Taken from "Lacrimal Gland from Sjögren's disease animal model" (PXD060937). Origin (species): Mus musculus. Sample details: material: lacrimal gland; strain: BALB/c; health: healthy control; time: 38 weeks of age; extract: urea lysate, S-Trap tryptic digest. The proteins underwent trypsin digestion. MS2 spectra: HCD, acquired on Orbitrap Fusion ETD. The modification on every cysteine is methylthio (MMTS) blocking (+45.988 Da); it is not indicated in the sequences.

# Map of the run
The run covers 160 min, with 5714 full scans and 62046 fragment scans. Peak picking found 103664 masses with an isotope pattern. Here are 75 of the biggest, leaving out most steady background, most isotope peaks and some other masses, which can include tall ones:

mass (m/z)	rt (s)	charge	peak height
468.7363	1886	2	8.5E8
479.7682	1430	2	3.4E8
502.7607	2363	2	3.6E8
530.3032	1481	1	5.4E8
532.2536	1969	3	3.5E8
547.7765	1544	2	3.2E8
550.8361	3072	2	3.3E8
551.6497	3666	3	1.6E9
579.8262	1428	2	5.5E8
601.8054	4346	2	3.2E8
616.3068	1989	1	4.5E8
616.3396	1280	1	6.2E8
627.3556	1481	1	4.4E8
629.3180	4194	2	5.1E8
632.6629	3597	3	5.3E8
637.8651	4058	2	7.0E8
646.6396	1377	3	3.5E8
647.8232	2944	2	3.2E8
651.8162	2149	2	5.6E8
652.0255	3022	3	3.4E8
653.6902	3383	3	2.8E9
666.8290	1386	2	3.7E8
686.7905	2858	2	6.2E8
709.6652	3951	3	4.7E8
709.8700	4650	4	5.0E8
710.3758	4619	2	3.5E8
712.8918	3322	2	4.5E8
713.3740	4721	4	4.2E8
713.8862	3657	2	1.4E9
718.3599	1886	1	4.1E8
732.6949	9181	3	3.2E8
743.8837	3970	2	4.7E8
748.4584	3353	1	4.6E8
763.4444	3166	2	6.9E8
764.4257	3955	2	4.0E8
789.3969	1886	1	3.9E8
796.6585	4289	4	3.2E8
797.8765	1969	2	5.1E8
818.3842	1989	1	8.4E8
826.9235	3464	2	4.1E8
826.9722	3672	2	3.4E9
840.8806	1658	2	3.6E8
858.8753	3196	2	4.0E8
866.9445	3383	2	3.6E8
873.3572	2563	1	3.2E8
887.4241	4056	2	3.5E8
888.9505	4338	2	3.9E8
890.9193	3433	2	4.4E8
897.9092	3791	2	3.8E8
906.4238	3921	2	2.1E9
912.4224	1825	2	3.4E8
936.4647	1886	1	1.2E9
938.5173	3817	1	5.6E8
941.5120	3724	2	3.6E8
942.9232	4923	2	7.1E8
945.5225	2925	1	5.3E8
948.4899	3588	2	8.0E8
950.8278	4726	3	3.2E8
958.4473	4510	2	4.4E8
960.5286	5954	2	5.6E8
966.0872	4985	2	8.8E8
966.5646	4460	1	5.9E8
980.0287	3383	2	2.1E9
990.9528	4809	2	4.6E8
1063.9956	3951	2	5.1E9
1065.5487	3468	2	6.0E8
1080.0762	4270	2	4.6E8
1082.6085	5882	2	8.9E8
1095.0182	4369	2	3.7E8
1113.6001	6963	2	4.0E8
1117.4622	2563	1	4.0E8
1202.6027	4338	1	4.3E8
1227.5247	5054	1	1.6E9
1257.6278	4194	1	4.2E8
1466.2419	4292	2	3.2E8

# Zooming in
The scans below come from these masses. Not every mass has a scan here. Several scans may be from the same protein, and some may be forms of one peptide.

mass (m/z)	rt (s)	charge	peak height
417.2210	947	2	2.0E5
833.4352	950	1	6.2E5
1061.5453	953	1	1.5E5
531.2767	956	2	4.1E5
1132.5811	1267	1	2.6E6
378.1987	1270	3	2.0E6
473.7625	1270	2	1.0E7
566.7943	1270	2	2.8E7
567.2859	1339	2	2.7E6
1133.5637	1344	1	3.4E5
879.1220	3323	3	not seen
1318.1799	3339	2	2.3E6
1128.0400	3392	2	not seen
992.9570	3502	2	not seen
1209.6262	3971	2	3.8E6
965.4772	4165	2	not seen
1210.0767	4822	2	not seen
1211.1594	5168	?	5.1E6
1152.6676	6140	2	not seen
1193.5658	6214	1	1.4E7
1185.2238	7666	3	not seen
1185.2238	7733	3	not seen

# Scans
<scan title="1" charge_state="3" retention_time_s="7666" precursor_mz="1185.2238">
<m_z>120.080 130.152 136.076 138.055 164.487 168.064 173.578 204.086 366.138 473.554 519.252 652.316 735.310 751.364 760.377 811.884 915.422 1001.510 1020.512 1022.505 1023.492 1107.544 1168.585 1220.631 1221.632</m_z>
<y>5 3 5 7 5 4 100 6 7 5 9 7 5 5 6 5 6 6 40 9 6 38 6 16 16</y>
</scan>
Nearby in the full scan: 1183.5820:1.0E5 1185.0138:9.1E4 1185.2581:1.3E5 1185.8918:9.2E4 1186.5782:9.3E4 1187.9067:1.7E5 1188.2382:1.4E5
Leading candidate: TQNYM[Oxidation]QELMENAVFTFEQLLSPYLQGEASR
Conf.: 0.30
Could also be: TQNYMQELM[Oxidation]ENAVFTFEQLLSPYLQGEASR (prob. 0.25)
The doubt is over which residue is modified.
Interpreted peaks (best match): 120.08 -> imm. F, 136.08 -> imm. Y, 519.25 -> y5, 1020.51 -> y9, 1107.54 -> y10, 1220.63 -> y11, 1221.63 -> y11 isotope

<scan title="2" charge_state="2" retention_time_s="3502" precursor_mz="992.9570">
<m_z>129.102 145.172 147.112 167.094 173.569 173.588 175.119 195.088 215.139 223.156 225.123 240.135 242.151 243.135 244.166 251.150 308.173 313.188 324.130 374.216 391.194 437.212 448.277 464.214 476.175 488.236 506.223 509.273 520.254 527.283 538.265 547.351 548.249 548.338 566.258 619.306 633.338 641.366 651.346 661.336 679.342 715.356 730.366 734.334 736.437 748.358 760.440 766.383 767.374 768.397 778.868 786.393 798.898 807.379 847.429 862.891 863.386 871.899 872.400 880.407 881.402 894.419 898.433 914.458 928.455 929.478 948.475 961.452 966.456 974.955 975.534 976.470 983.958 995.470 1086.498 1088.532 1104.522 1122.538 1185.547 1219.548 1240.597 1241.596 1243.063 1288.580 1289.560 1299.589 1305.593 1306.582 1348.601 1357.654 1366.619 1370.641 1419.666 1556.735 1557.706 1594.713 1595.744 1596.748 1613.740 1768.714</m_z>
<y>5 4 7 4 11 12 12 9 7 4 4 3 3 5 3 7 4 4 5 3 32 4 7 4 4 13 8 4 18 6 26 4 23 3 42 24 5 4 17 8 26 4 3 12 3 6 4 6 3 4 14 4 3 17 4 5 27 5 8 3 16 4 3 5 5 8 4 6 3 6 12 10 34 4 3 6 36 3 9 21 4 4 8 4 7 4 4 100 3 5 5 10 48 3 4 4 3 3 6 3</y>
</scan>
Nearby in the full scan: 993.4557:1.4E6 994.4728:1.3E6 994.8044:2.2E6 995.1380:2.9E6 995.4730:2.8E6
Leading candidate: ELEGHISDLQEDLDSER
Conf.: 0.99
Could also be: nothing close
Interpreted peaks: 167.09 -> internal-GH-CO, 175.12 -> y1, 195.09 -> internal-GH, 215.14 -> a2, 223.16 -> internal-HI-CO, 225.12 -> b2-H2O, 242.15 -> internal-LQ, 243.14 -> b2, 251.15 -> internal-HI, 308.17 -> internal-GHI, 324.13 -> internal-EGH, 391.19 -> y3, 437.21 -> internal-LEGH, 506.22 -> y4, 538.27 -> a5, 548.25 -> b5-H2O, 566.26 -> b5, 619.31 -> y5, 651.35 -> a6, 661.34 -> b6-H2O, 679.34 -> b6, 734.33 -> y6, 748.36 -> b7-H2O, 766.38 -> b7, 778.87 -> y13^2+, 807.38 -> y14^2+, 862.89 -> y15-H2O^2+, 863.39 -> y7, 871.90 -> y15^2+, 872.40 -> y15^2+ isotope, 881.40 -> b8, 976.47 -> b9-H2O, 983.96 -> precursor-H2O^2+, 1104.52 -> y9, 1122.54 -> b10, 1219.55 -> y10, 1288.58 -> y11-H2O, 1289.56 -> y11-NH3, 1306.58 -> y11, 1348.60 -> b12-H2O, 1366.62 -> b12, 1419.67 -> y12, 1556.74 -> y13, 1594.71 -> b14, 1595.74 -> y14-H2O, 1596.75 -> y14-H2O isotope, 1613.74 -> y14

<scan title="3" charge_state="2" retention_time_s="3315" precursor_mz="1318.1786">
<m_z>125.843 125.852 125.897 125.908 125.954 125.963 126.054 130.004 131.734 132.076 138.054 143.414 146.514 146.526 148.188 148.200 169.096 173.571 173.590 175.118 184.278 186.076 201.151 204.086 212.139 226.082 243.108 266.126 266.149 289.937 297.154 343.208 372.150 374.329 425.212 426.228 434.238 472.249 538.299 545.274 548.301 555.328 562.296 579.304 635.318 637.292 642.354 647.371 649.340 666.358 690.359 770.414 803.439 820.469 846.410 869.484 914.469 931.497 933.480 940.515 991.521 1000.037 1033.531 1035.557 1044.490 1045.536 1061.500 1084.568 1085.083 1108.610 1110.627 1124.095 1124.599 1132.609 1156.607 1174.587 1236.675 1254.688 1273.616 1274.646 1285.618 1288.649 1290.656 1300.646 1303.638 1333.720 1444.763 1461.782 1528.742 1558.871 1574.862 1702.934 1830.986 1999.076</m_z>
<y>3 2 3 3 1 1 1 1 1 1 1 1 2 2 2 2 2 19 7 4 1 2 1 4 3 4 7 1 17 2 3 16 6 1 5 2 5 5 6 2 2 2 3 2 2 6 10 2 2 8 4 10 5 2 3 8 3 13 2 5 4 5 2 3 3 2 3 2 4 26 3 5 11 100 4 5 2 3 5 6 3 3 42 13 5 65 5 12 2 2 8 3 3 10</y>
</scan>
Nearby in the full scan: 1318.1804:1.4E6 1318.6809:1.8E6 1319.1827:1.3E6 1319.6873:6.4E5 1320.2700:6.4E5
Leading candidate: NQEPPAPAQQLQPQPAAVQGLEPAR
Conf.: 0.99
Could also be: nothing close
Interpreted peaks: 169.10 -> internal-PA, 175.12 -> y1, 226.08 -> b2-NH3, 243.11 -> b2, 266.15 -> internal-PPA, 297.15 -> internal-PAQ, 343.21 -> y3, 372.15 -> b3, 425.21 -> internal-PAQQ, 434.24 -> internal-PPAPA, 472.25 -> y4, 538.30 -> internal-PAQQL, 562.30 -> internal-PPAPAQ, 637.29 -> b6, 642.35 -> y6, 666.36 -> internal-PAQQLQ, 770.41 -> y7, 869.48 -> y8, 940.52 -> y9, 991.52 -> y19-NH3^2+, 1000.04 -> y19^2+, 1035.56 -> y20^2+, 1061.50 -> b10, 1108.61 -> y11, 1124.10 -> y22-NH3^2+, 1124.60 -> y22-NH3^2+ isotope, 1132.61 -> y22^2+, 1174.59 -> b11, 1236.68 -> y12, 1285.62 -> b12-NH3, 1333.72 -> y13, 1444.76 -> y14-NH3, 1461.78 -> y14, 1574.86 -> y15, 1702.93 -> y16, 1830.99 -> y17, 1999.08 -> y19

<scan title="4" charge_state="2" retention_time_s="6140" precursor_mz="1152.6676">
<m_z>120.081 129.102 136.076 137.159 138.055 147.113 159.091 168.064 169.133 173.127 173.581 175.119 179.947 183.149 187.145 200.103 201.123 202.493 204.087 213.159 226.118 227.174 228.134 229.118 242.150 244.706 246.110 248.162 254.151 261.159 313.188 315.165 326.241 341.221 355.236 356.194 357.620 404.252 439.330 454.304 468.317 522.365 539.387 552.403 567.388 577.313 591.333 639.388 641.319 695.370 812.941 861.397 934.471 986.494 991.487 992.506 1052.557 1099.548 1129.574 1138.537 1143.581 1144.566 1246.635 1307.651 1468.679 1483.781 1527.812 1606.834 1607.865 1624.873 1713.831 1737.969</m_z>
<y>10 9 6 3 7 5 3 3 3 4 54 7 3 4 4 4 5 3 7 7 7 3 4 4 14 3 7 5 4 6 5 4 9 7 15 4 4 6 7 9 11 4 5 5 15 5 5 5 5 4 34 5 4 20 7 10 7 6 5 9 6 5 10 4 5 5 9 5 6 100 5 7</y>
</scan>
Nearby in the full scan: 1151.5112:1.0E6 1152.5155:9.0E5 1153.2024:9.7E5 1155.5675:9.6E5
Leading candidate: LQLVLLPPALFIPAVESEAQR
Conf.: 0.90
Could also be: nothing close
Interpreted peaks: 120.08 -> imm. F, 175.12 -> y1, 200.10 -> internal-AQ, 201.12 -> internal-VE-CO, 213.16 -> internal-LV, 227.17 -> internal-LL, 229.12 -> internal-VE, 242.15 -> b2, 261.16 -> internal-LF, 341.22 -> internal-QLV, 355.24 -> b3, 439.33 -> internal-LVLL, 454.30 -> b4, 567.39 -> b5, 639.39 -> internal-PPALFI, 812.94 -> y15^2+, 986.49 -> y9, 1246.64 -> y11, 1527.81 -> y14, 1624.87 -> y15, 1737.97 -> y16

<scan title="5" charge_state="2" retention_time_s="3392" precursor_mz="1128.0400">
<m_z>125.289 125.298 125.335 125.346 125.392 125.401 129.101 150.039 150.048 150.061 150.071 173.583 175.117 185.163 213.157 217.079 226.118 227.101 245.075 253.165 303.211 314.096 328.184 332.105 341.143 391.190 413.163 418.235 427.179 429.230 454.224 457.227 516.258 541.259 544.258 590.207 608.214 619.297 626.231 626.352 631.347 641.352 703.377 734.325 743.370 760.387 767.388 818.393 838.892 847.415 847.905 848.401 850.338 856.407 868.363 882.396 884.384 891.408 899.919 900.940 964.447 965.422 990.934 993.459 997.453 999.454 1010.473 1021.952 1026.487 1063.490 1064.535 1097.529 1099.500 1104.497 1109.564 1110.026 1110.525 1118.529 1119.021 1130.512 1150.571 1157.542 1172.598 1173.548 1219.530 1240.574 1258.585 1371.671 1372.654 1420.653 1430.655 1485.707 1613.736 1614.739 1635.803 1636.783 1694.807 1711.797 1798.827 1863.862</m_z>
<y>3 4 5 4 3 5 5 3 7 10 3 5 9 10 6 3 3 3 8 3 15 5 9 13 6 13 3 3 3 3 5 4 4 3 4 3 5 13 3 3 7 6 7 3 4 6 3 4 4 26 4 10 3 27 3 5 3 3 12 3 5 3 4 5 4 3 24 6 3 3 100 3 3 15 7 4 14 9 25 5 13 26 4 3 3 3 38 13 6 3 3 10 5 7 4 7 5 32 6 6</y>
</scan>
Leading candidate: IRELEGHISDLQEDLDSER with an M+1 precursor
Conf.: 0.65
Could also be: nothing close
Interpreted peaks: 175.12 -> y1, 253.17 -> b2-NH3, 391.19 -> y3, 619.30 -> y5, 641.35 -> b5, 734.33 -> y6, 818.39 -> b14^2+, 1104.50 -> y9, 1118.53 -> precursor-H2O^2+, 1119.02 -> precursor-NH3^2+, 1150.57 -> b10, 1219.53 -> y10, 1613.74 -> y14, 1614.74 -> y14 isotope, 1635.80 -> b14, 1863.86 -> b16

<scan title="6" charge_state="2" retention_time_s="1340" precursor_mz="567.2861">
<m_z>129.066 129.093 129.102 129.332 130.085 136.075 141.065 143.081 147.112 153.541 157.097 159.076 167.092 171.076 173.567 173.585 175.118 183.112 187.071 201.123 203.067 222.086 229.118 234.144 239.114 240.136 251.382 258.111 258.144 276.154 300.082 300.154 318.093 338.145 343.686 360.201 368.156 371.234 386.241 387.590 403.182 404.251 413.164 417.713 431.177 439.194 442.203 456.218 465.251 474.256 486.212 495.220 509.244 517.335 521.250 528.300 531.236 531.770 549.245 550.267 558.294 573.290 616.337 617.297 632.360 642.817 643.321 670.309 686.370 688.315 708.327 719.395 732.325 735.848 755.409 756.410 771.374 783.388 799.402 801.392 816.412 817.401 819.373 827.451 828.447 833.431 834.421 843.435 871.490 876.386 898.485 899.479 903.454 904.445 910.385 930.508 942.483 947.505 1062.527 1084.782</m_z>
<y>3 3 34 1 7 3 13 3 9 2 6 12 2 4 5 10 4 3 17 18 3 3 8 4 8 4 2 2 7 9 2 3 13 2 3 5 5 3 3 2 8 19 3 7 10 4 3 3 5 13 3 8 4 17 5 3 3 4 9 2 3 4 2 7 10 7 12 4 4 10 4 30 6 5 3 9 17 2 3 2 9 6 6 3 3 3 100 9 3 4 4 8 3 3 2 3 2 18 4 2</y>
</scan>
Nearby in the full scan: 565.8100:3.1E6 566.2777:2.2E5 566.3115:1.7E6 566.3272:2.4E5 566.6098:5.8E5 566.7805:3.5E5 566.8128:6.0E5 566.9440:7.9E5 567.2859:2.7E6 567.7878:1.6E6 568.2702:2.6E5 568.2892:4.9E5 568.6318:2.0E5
Leading candidate: ADLN[Deamidated]SDIKEK
Conf.: 0.99
Could also be: nothing close
Interpreted peaks: 129.10 -> y1-H2O, 130.09 -> y1-NH3, 147.11 -> y1, 159.08 -> a2, 187.07 -> b2, 201.12 -> internal-DL-CO, 203.07 -> internal-N[Deamidated]S, 229.12 -> internal-DL, 258.14 -> y2-H2O, 276.15 -> y2, 300.08 -> internal-N[Deamidated]SD-H2O, 300.15 -> b3, 318.09 -> internal-N[Deamidated]SD, 360.20 -> y6^2+, 386.24 -> y3-H2O, 404.25 -> y3, 417.71 -> y7^2+, 431.18 -> internal-DLN[Deamidated]S, 465.25 -> y8-H2O^2+, 474.26 -> y8^2+, 517.34 -> y4, 531.77 -> y9^2+, 632.36 -> y5, 719.40 -> y6, 816.41 -> y7-H2O, 817.40 -> y7-NH3, 834.42 -> y7, 947.51 -> y8, 1062.53 -> y9

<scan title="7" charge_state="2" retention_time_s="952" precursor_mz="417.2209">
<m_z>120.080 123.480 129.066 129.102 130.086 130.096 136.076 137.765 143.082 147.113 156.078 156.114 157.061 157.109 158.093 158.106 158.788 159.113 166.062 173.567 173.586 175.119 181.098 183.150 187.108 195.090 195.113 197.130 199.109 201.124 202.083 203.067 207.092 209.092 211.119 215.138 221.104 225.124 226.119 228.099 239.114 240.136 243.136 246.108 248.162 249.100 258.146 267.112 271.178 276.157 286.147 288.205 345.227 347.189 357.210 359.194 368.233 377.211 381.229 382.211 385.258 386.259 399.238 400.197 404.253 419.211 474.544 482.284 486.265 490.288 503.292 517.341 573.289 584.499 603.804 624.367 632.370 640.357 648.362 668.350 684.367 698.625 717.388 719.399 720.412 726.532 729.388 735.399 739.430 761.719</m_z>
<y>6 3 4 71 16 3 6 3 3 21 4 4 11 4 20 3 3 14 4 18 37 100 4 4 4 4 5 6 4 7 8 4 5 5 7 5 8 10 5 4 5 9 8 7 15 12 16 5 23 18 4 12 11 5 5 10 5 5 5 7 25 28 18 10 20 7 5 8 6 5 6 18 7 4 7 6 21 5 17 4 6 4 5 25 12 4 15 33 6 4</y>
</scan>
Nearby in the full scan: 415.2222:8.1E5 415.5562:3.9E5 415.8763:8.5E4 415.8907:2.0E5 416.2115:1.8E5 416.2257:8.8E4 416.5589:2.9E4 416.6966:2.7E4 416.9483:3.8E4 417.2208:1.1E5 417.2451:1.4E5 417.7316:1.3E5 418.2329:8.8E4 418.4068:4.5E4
Compared with scan 6, this peptide measures about 300.13 Da lighter. The peaks in common include that scan's y1, y2, y3, y4, y5 and y6.
Leading candidate: NSDIKEK
Conf.: 0.99
Could also be: nothing close
Interpreted peaks: 129.10 -> y1-H2O, 130.09 -> y1-NH3, 147.11 -> y1, 202.08 -> b2, 258.15 -> y2-H2O, 276.16 -> y2, 404.25 -> y3, 517.34 -> y4, 632.37 -> y5, 719.40 -> y6

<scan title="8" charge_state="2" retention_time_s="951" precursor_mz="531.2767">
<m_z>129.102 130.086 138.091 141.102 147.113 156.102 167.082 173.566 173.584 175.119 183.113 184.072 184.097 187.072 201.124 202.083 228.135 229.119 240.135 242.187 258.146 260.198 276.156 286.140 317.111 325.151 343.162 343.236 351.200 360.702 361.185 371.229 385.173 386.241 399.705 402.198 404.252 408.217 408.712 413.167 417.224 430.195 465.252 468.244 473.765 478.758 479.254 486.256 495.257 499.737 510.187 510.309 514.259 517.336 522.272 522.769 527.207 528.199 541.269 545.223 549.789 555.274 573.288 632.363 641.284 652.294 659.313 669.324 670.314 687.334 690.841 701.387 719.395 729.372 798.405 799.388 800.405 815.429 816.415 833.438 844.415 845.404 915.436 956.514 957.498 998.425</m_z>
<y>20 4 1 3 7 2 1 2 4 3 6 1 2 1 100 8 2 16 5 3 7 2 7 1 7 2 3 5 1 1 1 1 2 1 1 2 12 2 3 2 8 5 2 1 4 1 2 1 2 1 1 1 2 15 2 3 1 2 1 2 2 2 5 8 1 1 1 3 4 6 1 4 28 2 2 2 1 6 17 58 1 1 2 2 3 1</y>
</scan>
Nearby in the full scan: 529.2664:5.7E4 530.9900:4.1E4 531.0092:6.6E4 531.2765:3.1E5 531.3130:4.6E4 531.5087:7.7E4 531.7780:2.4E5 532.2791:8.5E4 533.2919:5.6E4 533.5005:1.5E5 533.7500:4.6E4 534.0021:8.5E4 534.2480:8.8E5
Relative to scan 7, the neutral mass is about 228.11 Da heavier. Shared peaks include scan 7's y1, y2, y3, y4, y5 and y6. Shifted by that mass: that scan's b2 to 430.20 (b4 here).
Leading candidate: DLNSDIKEK
Conf.: 0.99
Could also be: nothing close
Interpreted peaks: 129.10 -> y1-H2O, 130.09 -> y1-NH3, 147.11 -> y1, 184.07 -> internal-NS-H2O, 201.12 -> a2, 202.08 -> internal-NS, 228.14 -> internal-LN, 229.12 -> b2, 242.19 -> internal-IK, 258.15 -> y2-H2O, 276.16 -> y2, 317.11 -> internal-NSD, 325.15 -> b3-H2O, 343.16 -> b3, 351.20 -> y6-H2O^2+, 371.23 -> internal-IKE, 386.24 -> y3-H2O, 402.20 -> a4, 404.25 -> y3, 408.22 -> y7-H2O^2+, 408.71 -> y7-NH3^2+, 413.17 -> b4-NH3, 417.22 -> y7^2+, 430.20 -> b4, 465.25 -> y8-NH3^2+, 473.77 -> y8^2+, 486.26 -> internal-DIKE, 517.34 -> y4, 522.27 -> precursor-H2O^2+, 522.77 -> precursor-NH3^2+, 527.21 -> b5-H2O, 528.20 -> b5-NH3, 545.22 -> b5, 632.36 -> y5, 641.28 -> b6-NH3, 701.39 -> y6-H2O, 719.40 -> y6, 815.43 -> y7-H2O, 816.42 -> y7-NH3, 833.44 -> y7, 915.44 -> b8

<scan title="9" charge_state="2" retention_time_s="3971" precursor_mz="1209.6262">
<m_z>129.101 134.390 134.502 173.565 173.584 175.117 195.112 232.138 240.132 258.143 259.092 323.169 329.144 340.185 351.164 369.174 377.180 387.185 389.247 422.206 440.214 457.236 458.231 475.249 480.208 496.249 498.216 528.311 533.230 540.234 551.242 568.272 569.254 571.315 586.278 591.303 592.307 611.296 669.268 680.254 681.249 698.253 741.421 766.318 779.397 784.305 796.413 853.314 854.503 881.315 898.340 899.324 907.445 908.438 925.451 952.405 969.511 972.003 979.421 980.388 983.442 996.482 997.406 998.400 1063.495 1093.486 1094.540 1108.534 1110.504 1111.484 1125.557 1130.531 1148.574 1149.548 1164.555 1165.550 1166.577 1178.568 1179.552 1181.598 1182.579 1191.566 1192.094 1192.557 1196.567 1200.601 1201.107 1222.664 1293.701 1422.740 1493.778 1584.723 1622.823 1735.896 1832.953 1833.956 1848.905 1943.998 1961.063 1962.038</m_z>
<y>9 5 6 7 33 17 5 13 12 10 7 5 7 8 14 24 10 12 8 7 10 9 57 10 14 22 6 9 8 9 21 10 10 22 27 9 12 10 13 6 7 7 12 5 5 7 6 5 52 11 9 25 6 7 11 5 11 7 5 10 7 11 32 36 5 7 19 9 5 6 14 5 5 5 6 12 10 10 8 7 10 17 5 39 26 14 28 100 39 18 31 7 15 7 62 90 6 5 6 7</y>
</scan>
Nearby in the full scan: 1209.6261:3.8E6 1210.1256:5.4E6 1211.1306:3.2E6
Leading candidate: EKEAQPLEAEAPGVDLGILPEGR
Conf.: 0.99
Could also be: nothing close
Interpreted peaks: 175.12 -> y1, 232.14 -> y2, 240.13 -> b2-H2O, 258.14 -> b2, 329.14 -> internal-EAQ, 340.19 -> internal-PLE, 369.17 -> b3-H2O, 387.19 -> b3, 440.21 -> b4-H2O, 457.24 -> internal-KEAQ, 458.23 -> y4, 568.27 -> b5-H2O, 569.25 -> b5-NH3, 571.32 -> y5, 586.28 -> b5, 611.30 -> internal-PLEAEA, 741.42 -> y7, 779.40 -> b7-NH3, 796.41 -> b7, 854.50 -> y8, 907.45 -> b8-H2O, 908.44 -> b8-NH3, 925.45 -> b8, 969.51 -> y9, 972.00 -> b19-H2O^2+, 996.48 -> b9, 1178.57 -> b11-H2O, 1179.55 -> b11-NH3, 1196.57 -> b11, 1200.60 -> precursor-H2O^2+, 1201.11 -> precursor-NH3^2+, 1222.66 -> y12, 1293.70 -> y13, 1422.74 -> y14, 1493.78 -> y15, 1622.82 -> y16, 1735.90 -> y17, 1832.95 -> y18, 1833.96 -> y18 isotope, 1944.00 -> b19-NH3

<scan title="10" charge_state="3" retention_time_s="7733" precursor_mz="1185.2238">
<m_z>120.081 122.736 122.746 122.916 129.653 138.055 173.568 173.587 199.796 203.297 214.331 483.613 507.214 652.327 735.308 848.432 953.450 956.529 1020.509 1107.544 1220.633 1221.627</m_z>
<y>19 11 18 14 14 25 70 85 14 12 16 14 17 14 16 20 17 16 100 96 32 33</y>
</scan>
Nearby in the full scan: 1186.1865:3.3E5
Leading candidate: TQNYMQELM[Oxidation]ENAVFTFEQLLSPYLQGEASR
Conf.: 0.40
Could also be: TQNYM[Oxidation]QELMENAVFTFEQLLSPYLQGEASR (prob. 0.20)
The doubt is over which residue is modified.
Interpreted peaks (best match): 120.08 -> imm. F, 507.21 -> b4, 1020.51 -> y9, 1107.54 -> y10, 1220.63 -> y11, 1221.63 -> y11 isotope

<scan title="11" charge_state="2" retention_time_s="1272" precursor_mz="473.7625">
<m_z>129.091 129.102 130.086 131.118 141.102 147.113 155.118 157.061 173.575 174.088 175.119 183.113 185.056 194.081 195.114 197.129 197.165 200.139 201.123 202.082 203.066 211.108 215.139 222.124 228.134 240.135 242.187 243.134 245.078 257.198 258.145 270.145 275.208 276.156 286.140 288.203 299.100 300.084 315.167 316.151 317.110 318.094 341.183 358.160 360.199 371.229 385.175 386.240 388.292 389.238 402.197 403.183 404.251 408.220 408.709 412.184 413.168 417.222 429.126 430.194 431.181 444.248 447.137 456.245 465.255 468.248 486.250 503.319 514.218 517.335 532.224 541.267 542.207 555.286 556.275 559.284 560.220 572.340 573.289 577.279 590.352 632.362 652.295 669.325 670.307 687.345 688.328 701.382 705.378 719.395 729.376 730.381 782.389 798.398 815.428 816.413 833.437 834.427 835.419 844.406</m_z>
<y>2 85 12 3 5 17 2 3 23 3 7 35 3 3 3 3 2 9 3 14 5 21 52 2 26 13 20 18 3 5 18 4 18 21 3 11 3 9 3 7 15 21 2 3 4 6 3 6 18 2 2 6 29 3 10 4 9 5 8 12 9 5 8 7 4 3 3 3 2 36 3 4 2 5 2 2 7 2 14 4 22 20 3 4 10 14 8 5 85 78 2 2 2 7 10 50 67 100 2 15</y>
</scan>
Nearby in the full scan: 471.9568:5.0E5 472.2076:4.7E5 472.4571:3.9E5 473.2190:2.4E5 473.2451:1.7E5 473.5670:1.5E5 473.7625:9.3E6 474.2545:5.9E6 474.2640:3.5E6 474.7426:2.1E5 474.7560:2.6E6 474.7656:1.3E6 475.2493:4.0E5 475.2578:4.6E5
Against scan 7, this peptide measures about 113.08 Da heavier. Recurring here: that scan's y1, y2, y3, y4, y5 and y6. Moved by the same mass: scan 7's b2 to 315.17 (b3 here).
Leading candidate: LNSDIKEK
Conf.: 0.99
Could also be: nothing close
Interpreted peaks: 129.10 -> y1-H2O, 130.09 -> y1-NH3, 147.11 -> y1, 200.14 -> a2, 211.11 -> b2-NH3, 228.13 -> b2, 258.15 -> y2-H2O, 276.16 -> y2, 299.10 -> internal-NSD-H2O, 315.17 -> b3, 316.15 -> internal-SDI, 317.11 -> internal-NSD, 360.20 -> y6^2+, 371.23 -> internal-IKE, 386.24 -> y3-H2O, 402.20 -> a4, 404.25 -> y3, 408.22 -> y7-H2O^2+, 408.71 -> y7-NH3^2+, 412.18 -> b4-H2O, 413.17 -> b4-NH3, 417.22 -> y7^2+, 430.19 -> b4, 444.25 -> internal-SDIK, 465.26 -> precursor-NH3^2+, 517.34 -> y4, 632.36 -> y5, 701.38 -> y6-H2O, 719.40 -> y6, 815.43 -> y7-H2O, 816.41 -> y7-NH3, 833.44 -> y7

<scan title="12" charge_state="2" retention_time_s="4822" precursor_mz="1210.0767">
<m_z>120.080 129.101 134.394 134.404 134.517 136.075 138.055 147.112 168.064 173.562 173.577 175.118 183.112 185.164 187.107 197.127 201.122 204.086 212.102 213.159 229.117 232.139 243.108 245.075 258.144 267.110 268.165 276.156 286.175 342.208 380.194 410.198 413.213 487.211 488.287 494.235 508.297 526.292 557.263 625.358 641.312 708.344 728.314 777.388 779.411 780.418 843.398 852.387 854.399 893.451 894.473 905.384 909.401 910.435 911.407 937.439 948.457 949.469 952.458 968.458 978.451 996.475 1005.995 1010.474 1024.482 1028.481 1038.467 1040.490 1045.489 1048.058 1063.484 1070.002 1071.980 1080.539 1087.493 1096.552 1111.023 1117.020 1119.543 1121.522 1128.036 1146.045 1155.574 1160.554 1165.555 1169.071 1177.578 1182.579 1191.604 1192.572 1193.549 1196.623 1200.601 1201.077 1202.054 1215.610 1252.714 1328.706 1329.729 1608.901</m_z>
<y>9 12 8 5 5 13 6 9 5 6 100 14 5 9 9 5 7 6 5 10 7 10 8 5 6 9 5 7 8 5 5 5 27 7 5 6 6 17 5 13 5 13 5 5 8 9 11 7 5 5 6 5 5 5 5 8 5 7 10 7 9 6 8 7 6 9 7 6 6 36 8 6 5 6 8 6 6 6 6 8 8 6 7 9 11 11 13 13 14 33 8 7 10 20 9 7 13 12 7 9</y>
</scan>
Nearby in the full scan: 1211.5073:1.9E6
Leading candidate: not identified

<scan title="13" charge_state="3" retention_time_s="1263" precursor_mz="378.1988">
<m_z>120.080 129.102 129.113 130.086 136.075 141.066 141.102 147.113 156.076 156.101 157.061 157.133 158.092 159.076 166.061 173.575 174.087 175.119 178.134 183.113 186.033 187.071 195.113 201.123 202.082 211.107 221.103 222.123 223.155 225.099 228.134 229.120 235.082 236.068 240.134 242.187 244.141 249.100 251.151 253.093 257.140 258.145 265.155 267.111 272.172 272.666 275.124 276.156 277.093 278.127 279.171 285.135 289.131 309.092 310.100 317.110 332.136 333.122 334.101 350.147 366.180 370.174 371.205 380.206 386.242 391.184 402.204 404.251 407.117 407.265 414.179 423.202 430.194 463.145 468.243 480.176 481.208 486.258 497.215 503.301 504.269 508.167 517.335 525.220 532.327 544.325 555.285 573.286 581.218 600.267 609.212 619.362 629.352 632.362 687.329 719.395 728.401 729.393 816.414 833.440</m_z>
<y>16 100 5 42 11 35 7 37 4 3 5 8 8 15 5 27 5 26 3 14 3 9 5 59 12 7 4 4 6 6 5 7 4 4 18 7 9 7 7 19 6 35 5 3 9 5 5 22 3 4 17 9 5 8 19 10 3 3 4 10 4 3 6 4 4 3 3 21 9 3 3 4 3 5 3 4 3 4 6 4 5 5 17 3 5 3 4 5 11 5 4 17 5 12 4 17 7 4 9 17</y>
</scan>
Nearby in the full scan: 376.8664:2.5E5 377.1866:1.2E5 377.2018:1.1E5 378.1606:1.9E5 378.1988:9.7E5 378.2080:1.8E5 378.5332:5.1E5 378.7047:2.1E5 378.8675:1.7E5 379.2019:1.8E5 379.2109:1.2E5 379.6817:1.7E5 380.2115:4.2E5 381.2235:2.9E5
Compared with scan 6, the neutral mass is about 0.98 Da lighter. Recurring here: that scan's b2, y1, y2, y3, y4, y5 and y6. Shifted by that mass: that scan's y7 to 833.44.
Leading candidate: ADLNSDIKEK
Conf.: 0.99
Could also be: nothing close
Interpreted peaks: 129.10 -> y1-H2O, 130.09 -> y1-NH3, 147.11 -> y1, 159.08 -> a2, 187.07 -> b2, 258.15 -> y2-H2O, 276.16 -> y2, 317.11 -> internal-NSD, 386.24 -> y3-H2O, 404.25 -> y3, 430.19 -> internal-DLNS, 486.26 -> internal-DIKE, 517.34 -> y4, 632.36 -> y5, 719.40 -> y6, 816.41 -> y7-NH3, 833.44 -> y7

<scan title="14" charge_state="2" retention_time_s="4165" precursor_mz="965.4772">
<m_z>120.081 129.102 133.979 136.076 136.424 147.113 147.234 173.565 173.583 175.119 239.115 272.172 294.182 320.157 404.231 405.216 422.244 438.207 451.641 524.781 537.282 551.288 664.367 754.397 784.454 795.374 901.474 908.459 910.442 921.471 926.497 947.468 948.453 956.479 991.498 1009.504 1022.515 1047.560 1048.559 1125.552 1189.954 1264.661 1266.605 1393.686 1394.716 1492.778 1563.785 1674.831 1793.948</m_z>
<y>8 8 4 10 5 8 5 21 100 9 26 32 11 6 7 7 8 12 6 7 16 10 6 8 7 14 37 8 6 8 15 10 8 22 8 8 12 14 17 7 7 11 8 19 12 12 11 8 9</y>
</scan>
Leading candidate: HTQAVEELTEQLEQFK
Conf.: 0.99
Could also be: nothing close
Interpreted peaks: 120.08 -> imm. F, 129.10 -> y1-H2O, 147.11 -> y1, 239.12 -> b2, 294.18 -> y2, 404.23 -> y3-H2O, 405.22 -> y3-NH3, 422.24 -> y3, 438.21 -> b4, 537.28 -> b5, 551.29 -> y4, 664.37 -> y5, 795.37 -> b7, 908.46 -> b8, 921.47 -> y7, 956.48 -> precursor-H2O^2+, 991.50 -> b9-H2O, 1009.50 -> b9, 1022.52 -> y8, 1264.66 -> y10, 1266.61 -> b11, 1393.69 -> y11, 1492.78 -> y12, 1563.79 -> y13, 1674.83 -> y14-NH3

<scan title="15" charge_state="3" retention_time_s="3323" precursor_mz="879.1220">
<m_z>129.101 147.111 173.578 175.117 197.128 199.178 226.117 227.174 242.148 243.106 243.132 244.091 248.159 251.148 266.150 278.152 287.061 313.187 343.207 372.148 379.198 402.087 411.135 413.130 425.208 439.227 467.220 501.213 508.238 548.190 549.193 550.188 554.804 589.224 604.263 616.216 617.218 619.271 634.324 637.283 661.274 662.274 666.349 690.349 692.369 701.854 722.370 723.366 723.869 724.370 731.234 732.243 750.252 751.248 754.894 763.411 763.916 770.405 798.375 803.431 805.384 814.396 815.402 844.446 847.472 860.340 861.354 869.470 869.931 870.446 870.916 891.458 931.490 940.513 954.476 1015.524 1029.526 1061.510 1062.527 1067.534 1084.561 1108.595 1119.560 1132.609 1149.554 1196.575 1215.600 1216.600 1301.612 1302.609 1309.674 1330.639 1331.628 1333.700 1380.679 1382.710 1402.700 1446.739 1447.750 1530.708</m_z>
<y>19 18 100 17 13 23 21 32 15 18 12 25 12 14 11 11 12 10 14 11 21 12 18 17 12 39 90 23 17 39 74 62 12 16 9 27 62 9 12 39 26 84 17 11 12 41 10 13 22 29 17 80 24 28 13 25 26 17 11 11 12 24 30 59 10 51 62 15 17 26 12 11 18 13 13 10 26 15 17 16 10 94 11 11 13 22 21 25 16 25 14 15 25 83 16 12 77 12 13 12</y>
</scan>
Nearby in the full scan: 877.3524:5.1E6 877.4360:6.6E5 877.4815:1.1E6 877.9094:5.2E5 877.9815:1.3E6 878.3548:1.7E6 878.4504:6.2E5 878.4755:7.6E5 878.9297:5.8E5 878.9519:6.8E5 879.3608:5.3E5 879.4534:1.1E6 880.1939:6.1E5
The same neutral mass as scan 3, in a different charge state and at about the same time. Recurring here: that scan's y1, y3, y7, y8, y9, y11, y13 and y22^2+.
Leading candidate: NQEPPAPAQQLQPQPAAVQGLEPAR
Conf.: 0.90
Could also be: nothing close
Interpreted peaks: 175.12 -> y1, 243.11 -> b2, 343.21 -> y3, 372.15 -> b3, 554.80 -> y11^2+, 619.27 -> b6-H2O, 637.28 -> b6, 722.37 -> y14-H2O^2+, 770.41 -> y7, 805.38 -> b8, 869.47 -> y8, 940.51 -> y9, 1061.51 -> b10, 1108.60 -> y11, 1132.61 -> y22^2+, 1302.61 -> b12, 1333.70 -> y13

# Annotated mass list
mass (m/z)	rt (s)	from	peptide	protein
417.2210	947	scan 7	NSDIKEK	Mup4
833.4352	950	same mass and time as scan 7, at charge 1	NSDIKEK	Mup4
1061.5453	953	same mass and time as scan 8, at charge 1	DLNSDIKEK	Mup4
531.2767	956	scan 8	DLNSDIKEK	Mup4
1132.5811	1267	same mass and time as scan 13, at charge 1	ADLNSDIKEK	Mup4
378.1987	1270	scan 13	ADLNSDIKEK	Mup4
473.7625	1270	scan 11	LNSDIKEK	Mup4
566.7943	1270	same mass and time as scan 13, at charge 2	ADLNSDIKEK	Mup4
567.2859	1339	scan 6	ADLN[Deamidated]SDIKEK	Mup4
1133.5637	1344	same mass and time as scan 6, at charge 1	ADLN[Deamidated]SDIKEK	Mup4
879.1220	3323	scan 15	NQEPPAPAQQLQPQPAAVQGLEPAR	Tmem165
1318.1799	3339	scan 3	NQEPPAPAQQLQPQPAAVQGLEPAR	Tmem165
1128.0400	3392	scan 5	IRELEGHISDLQEDLDSER with an M+1 precursor (uncertain)	Myh11, if the peptide is right
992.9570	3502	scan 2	ELEGHISDLQEDLDSER	Myh11
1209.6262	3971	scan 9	EKEAQPLEAEAPGVDLGILPEGR	Niban1
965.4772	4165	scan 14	HTQAVEELTEQLEQFK	Myh11
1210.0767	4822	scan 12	unknown	-
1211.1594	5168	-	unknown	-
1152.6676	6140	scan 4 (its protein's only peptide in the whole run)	LQLVLLPPALFIPAVESEAQR	Dpp9 (rests on one peptide)
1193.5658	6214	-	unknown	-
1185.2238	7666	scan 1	TQNYM[Oxidation]QELMENAVFTFEQLLSPYLQGEASR (only a guess)	Niban1, if the peptide is right
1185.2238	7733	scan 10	TQNYMQELM[Oxidation]ENAVFTFEQLLSPYLQGEASR (only a guess)	Niban1, if the peptide is right

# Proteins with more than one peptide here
- Scans 2 and 14: 2 peptides of Myosin-11 (Myh11, O08638). These scans cover residues 1115-1131 and 1201-1216 of its 1972 residues. Scan 5 may belong here too.
- Scans 6, 7, 8, 11 and 13: 4 peptides of Major urinary protein 4 (Mup4, P11590). These scans cover residues 140-149 of its 178 residues.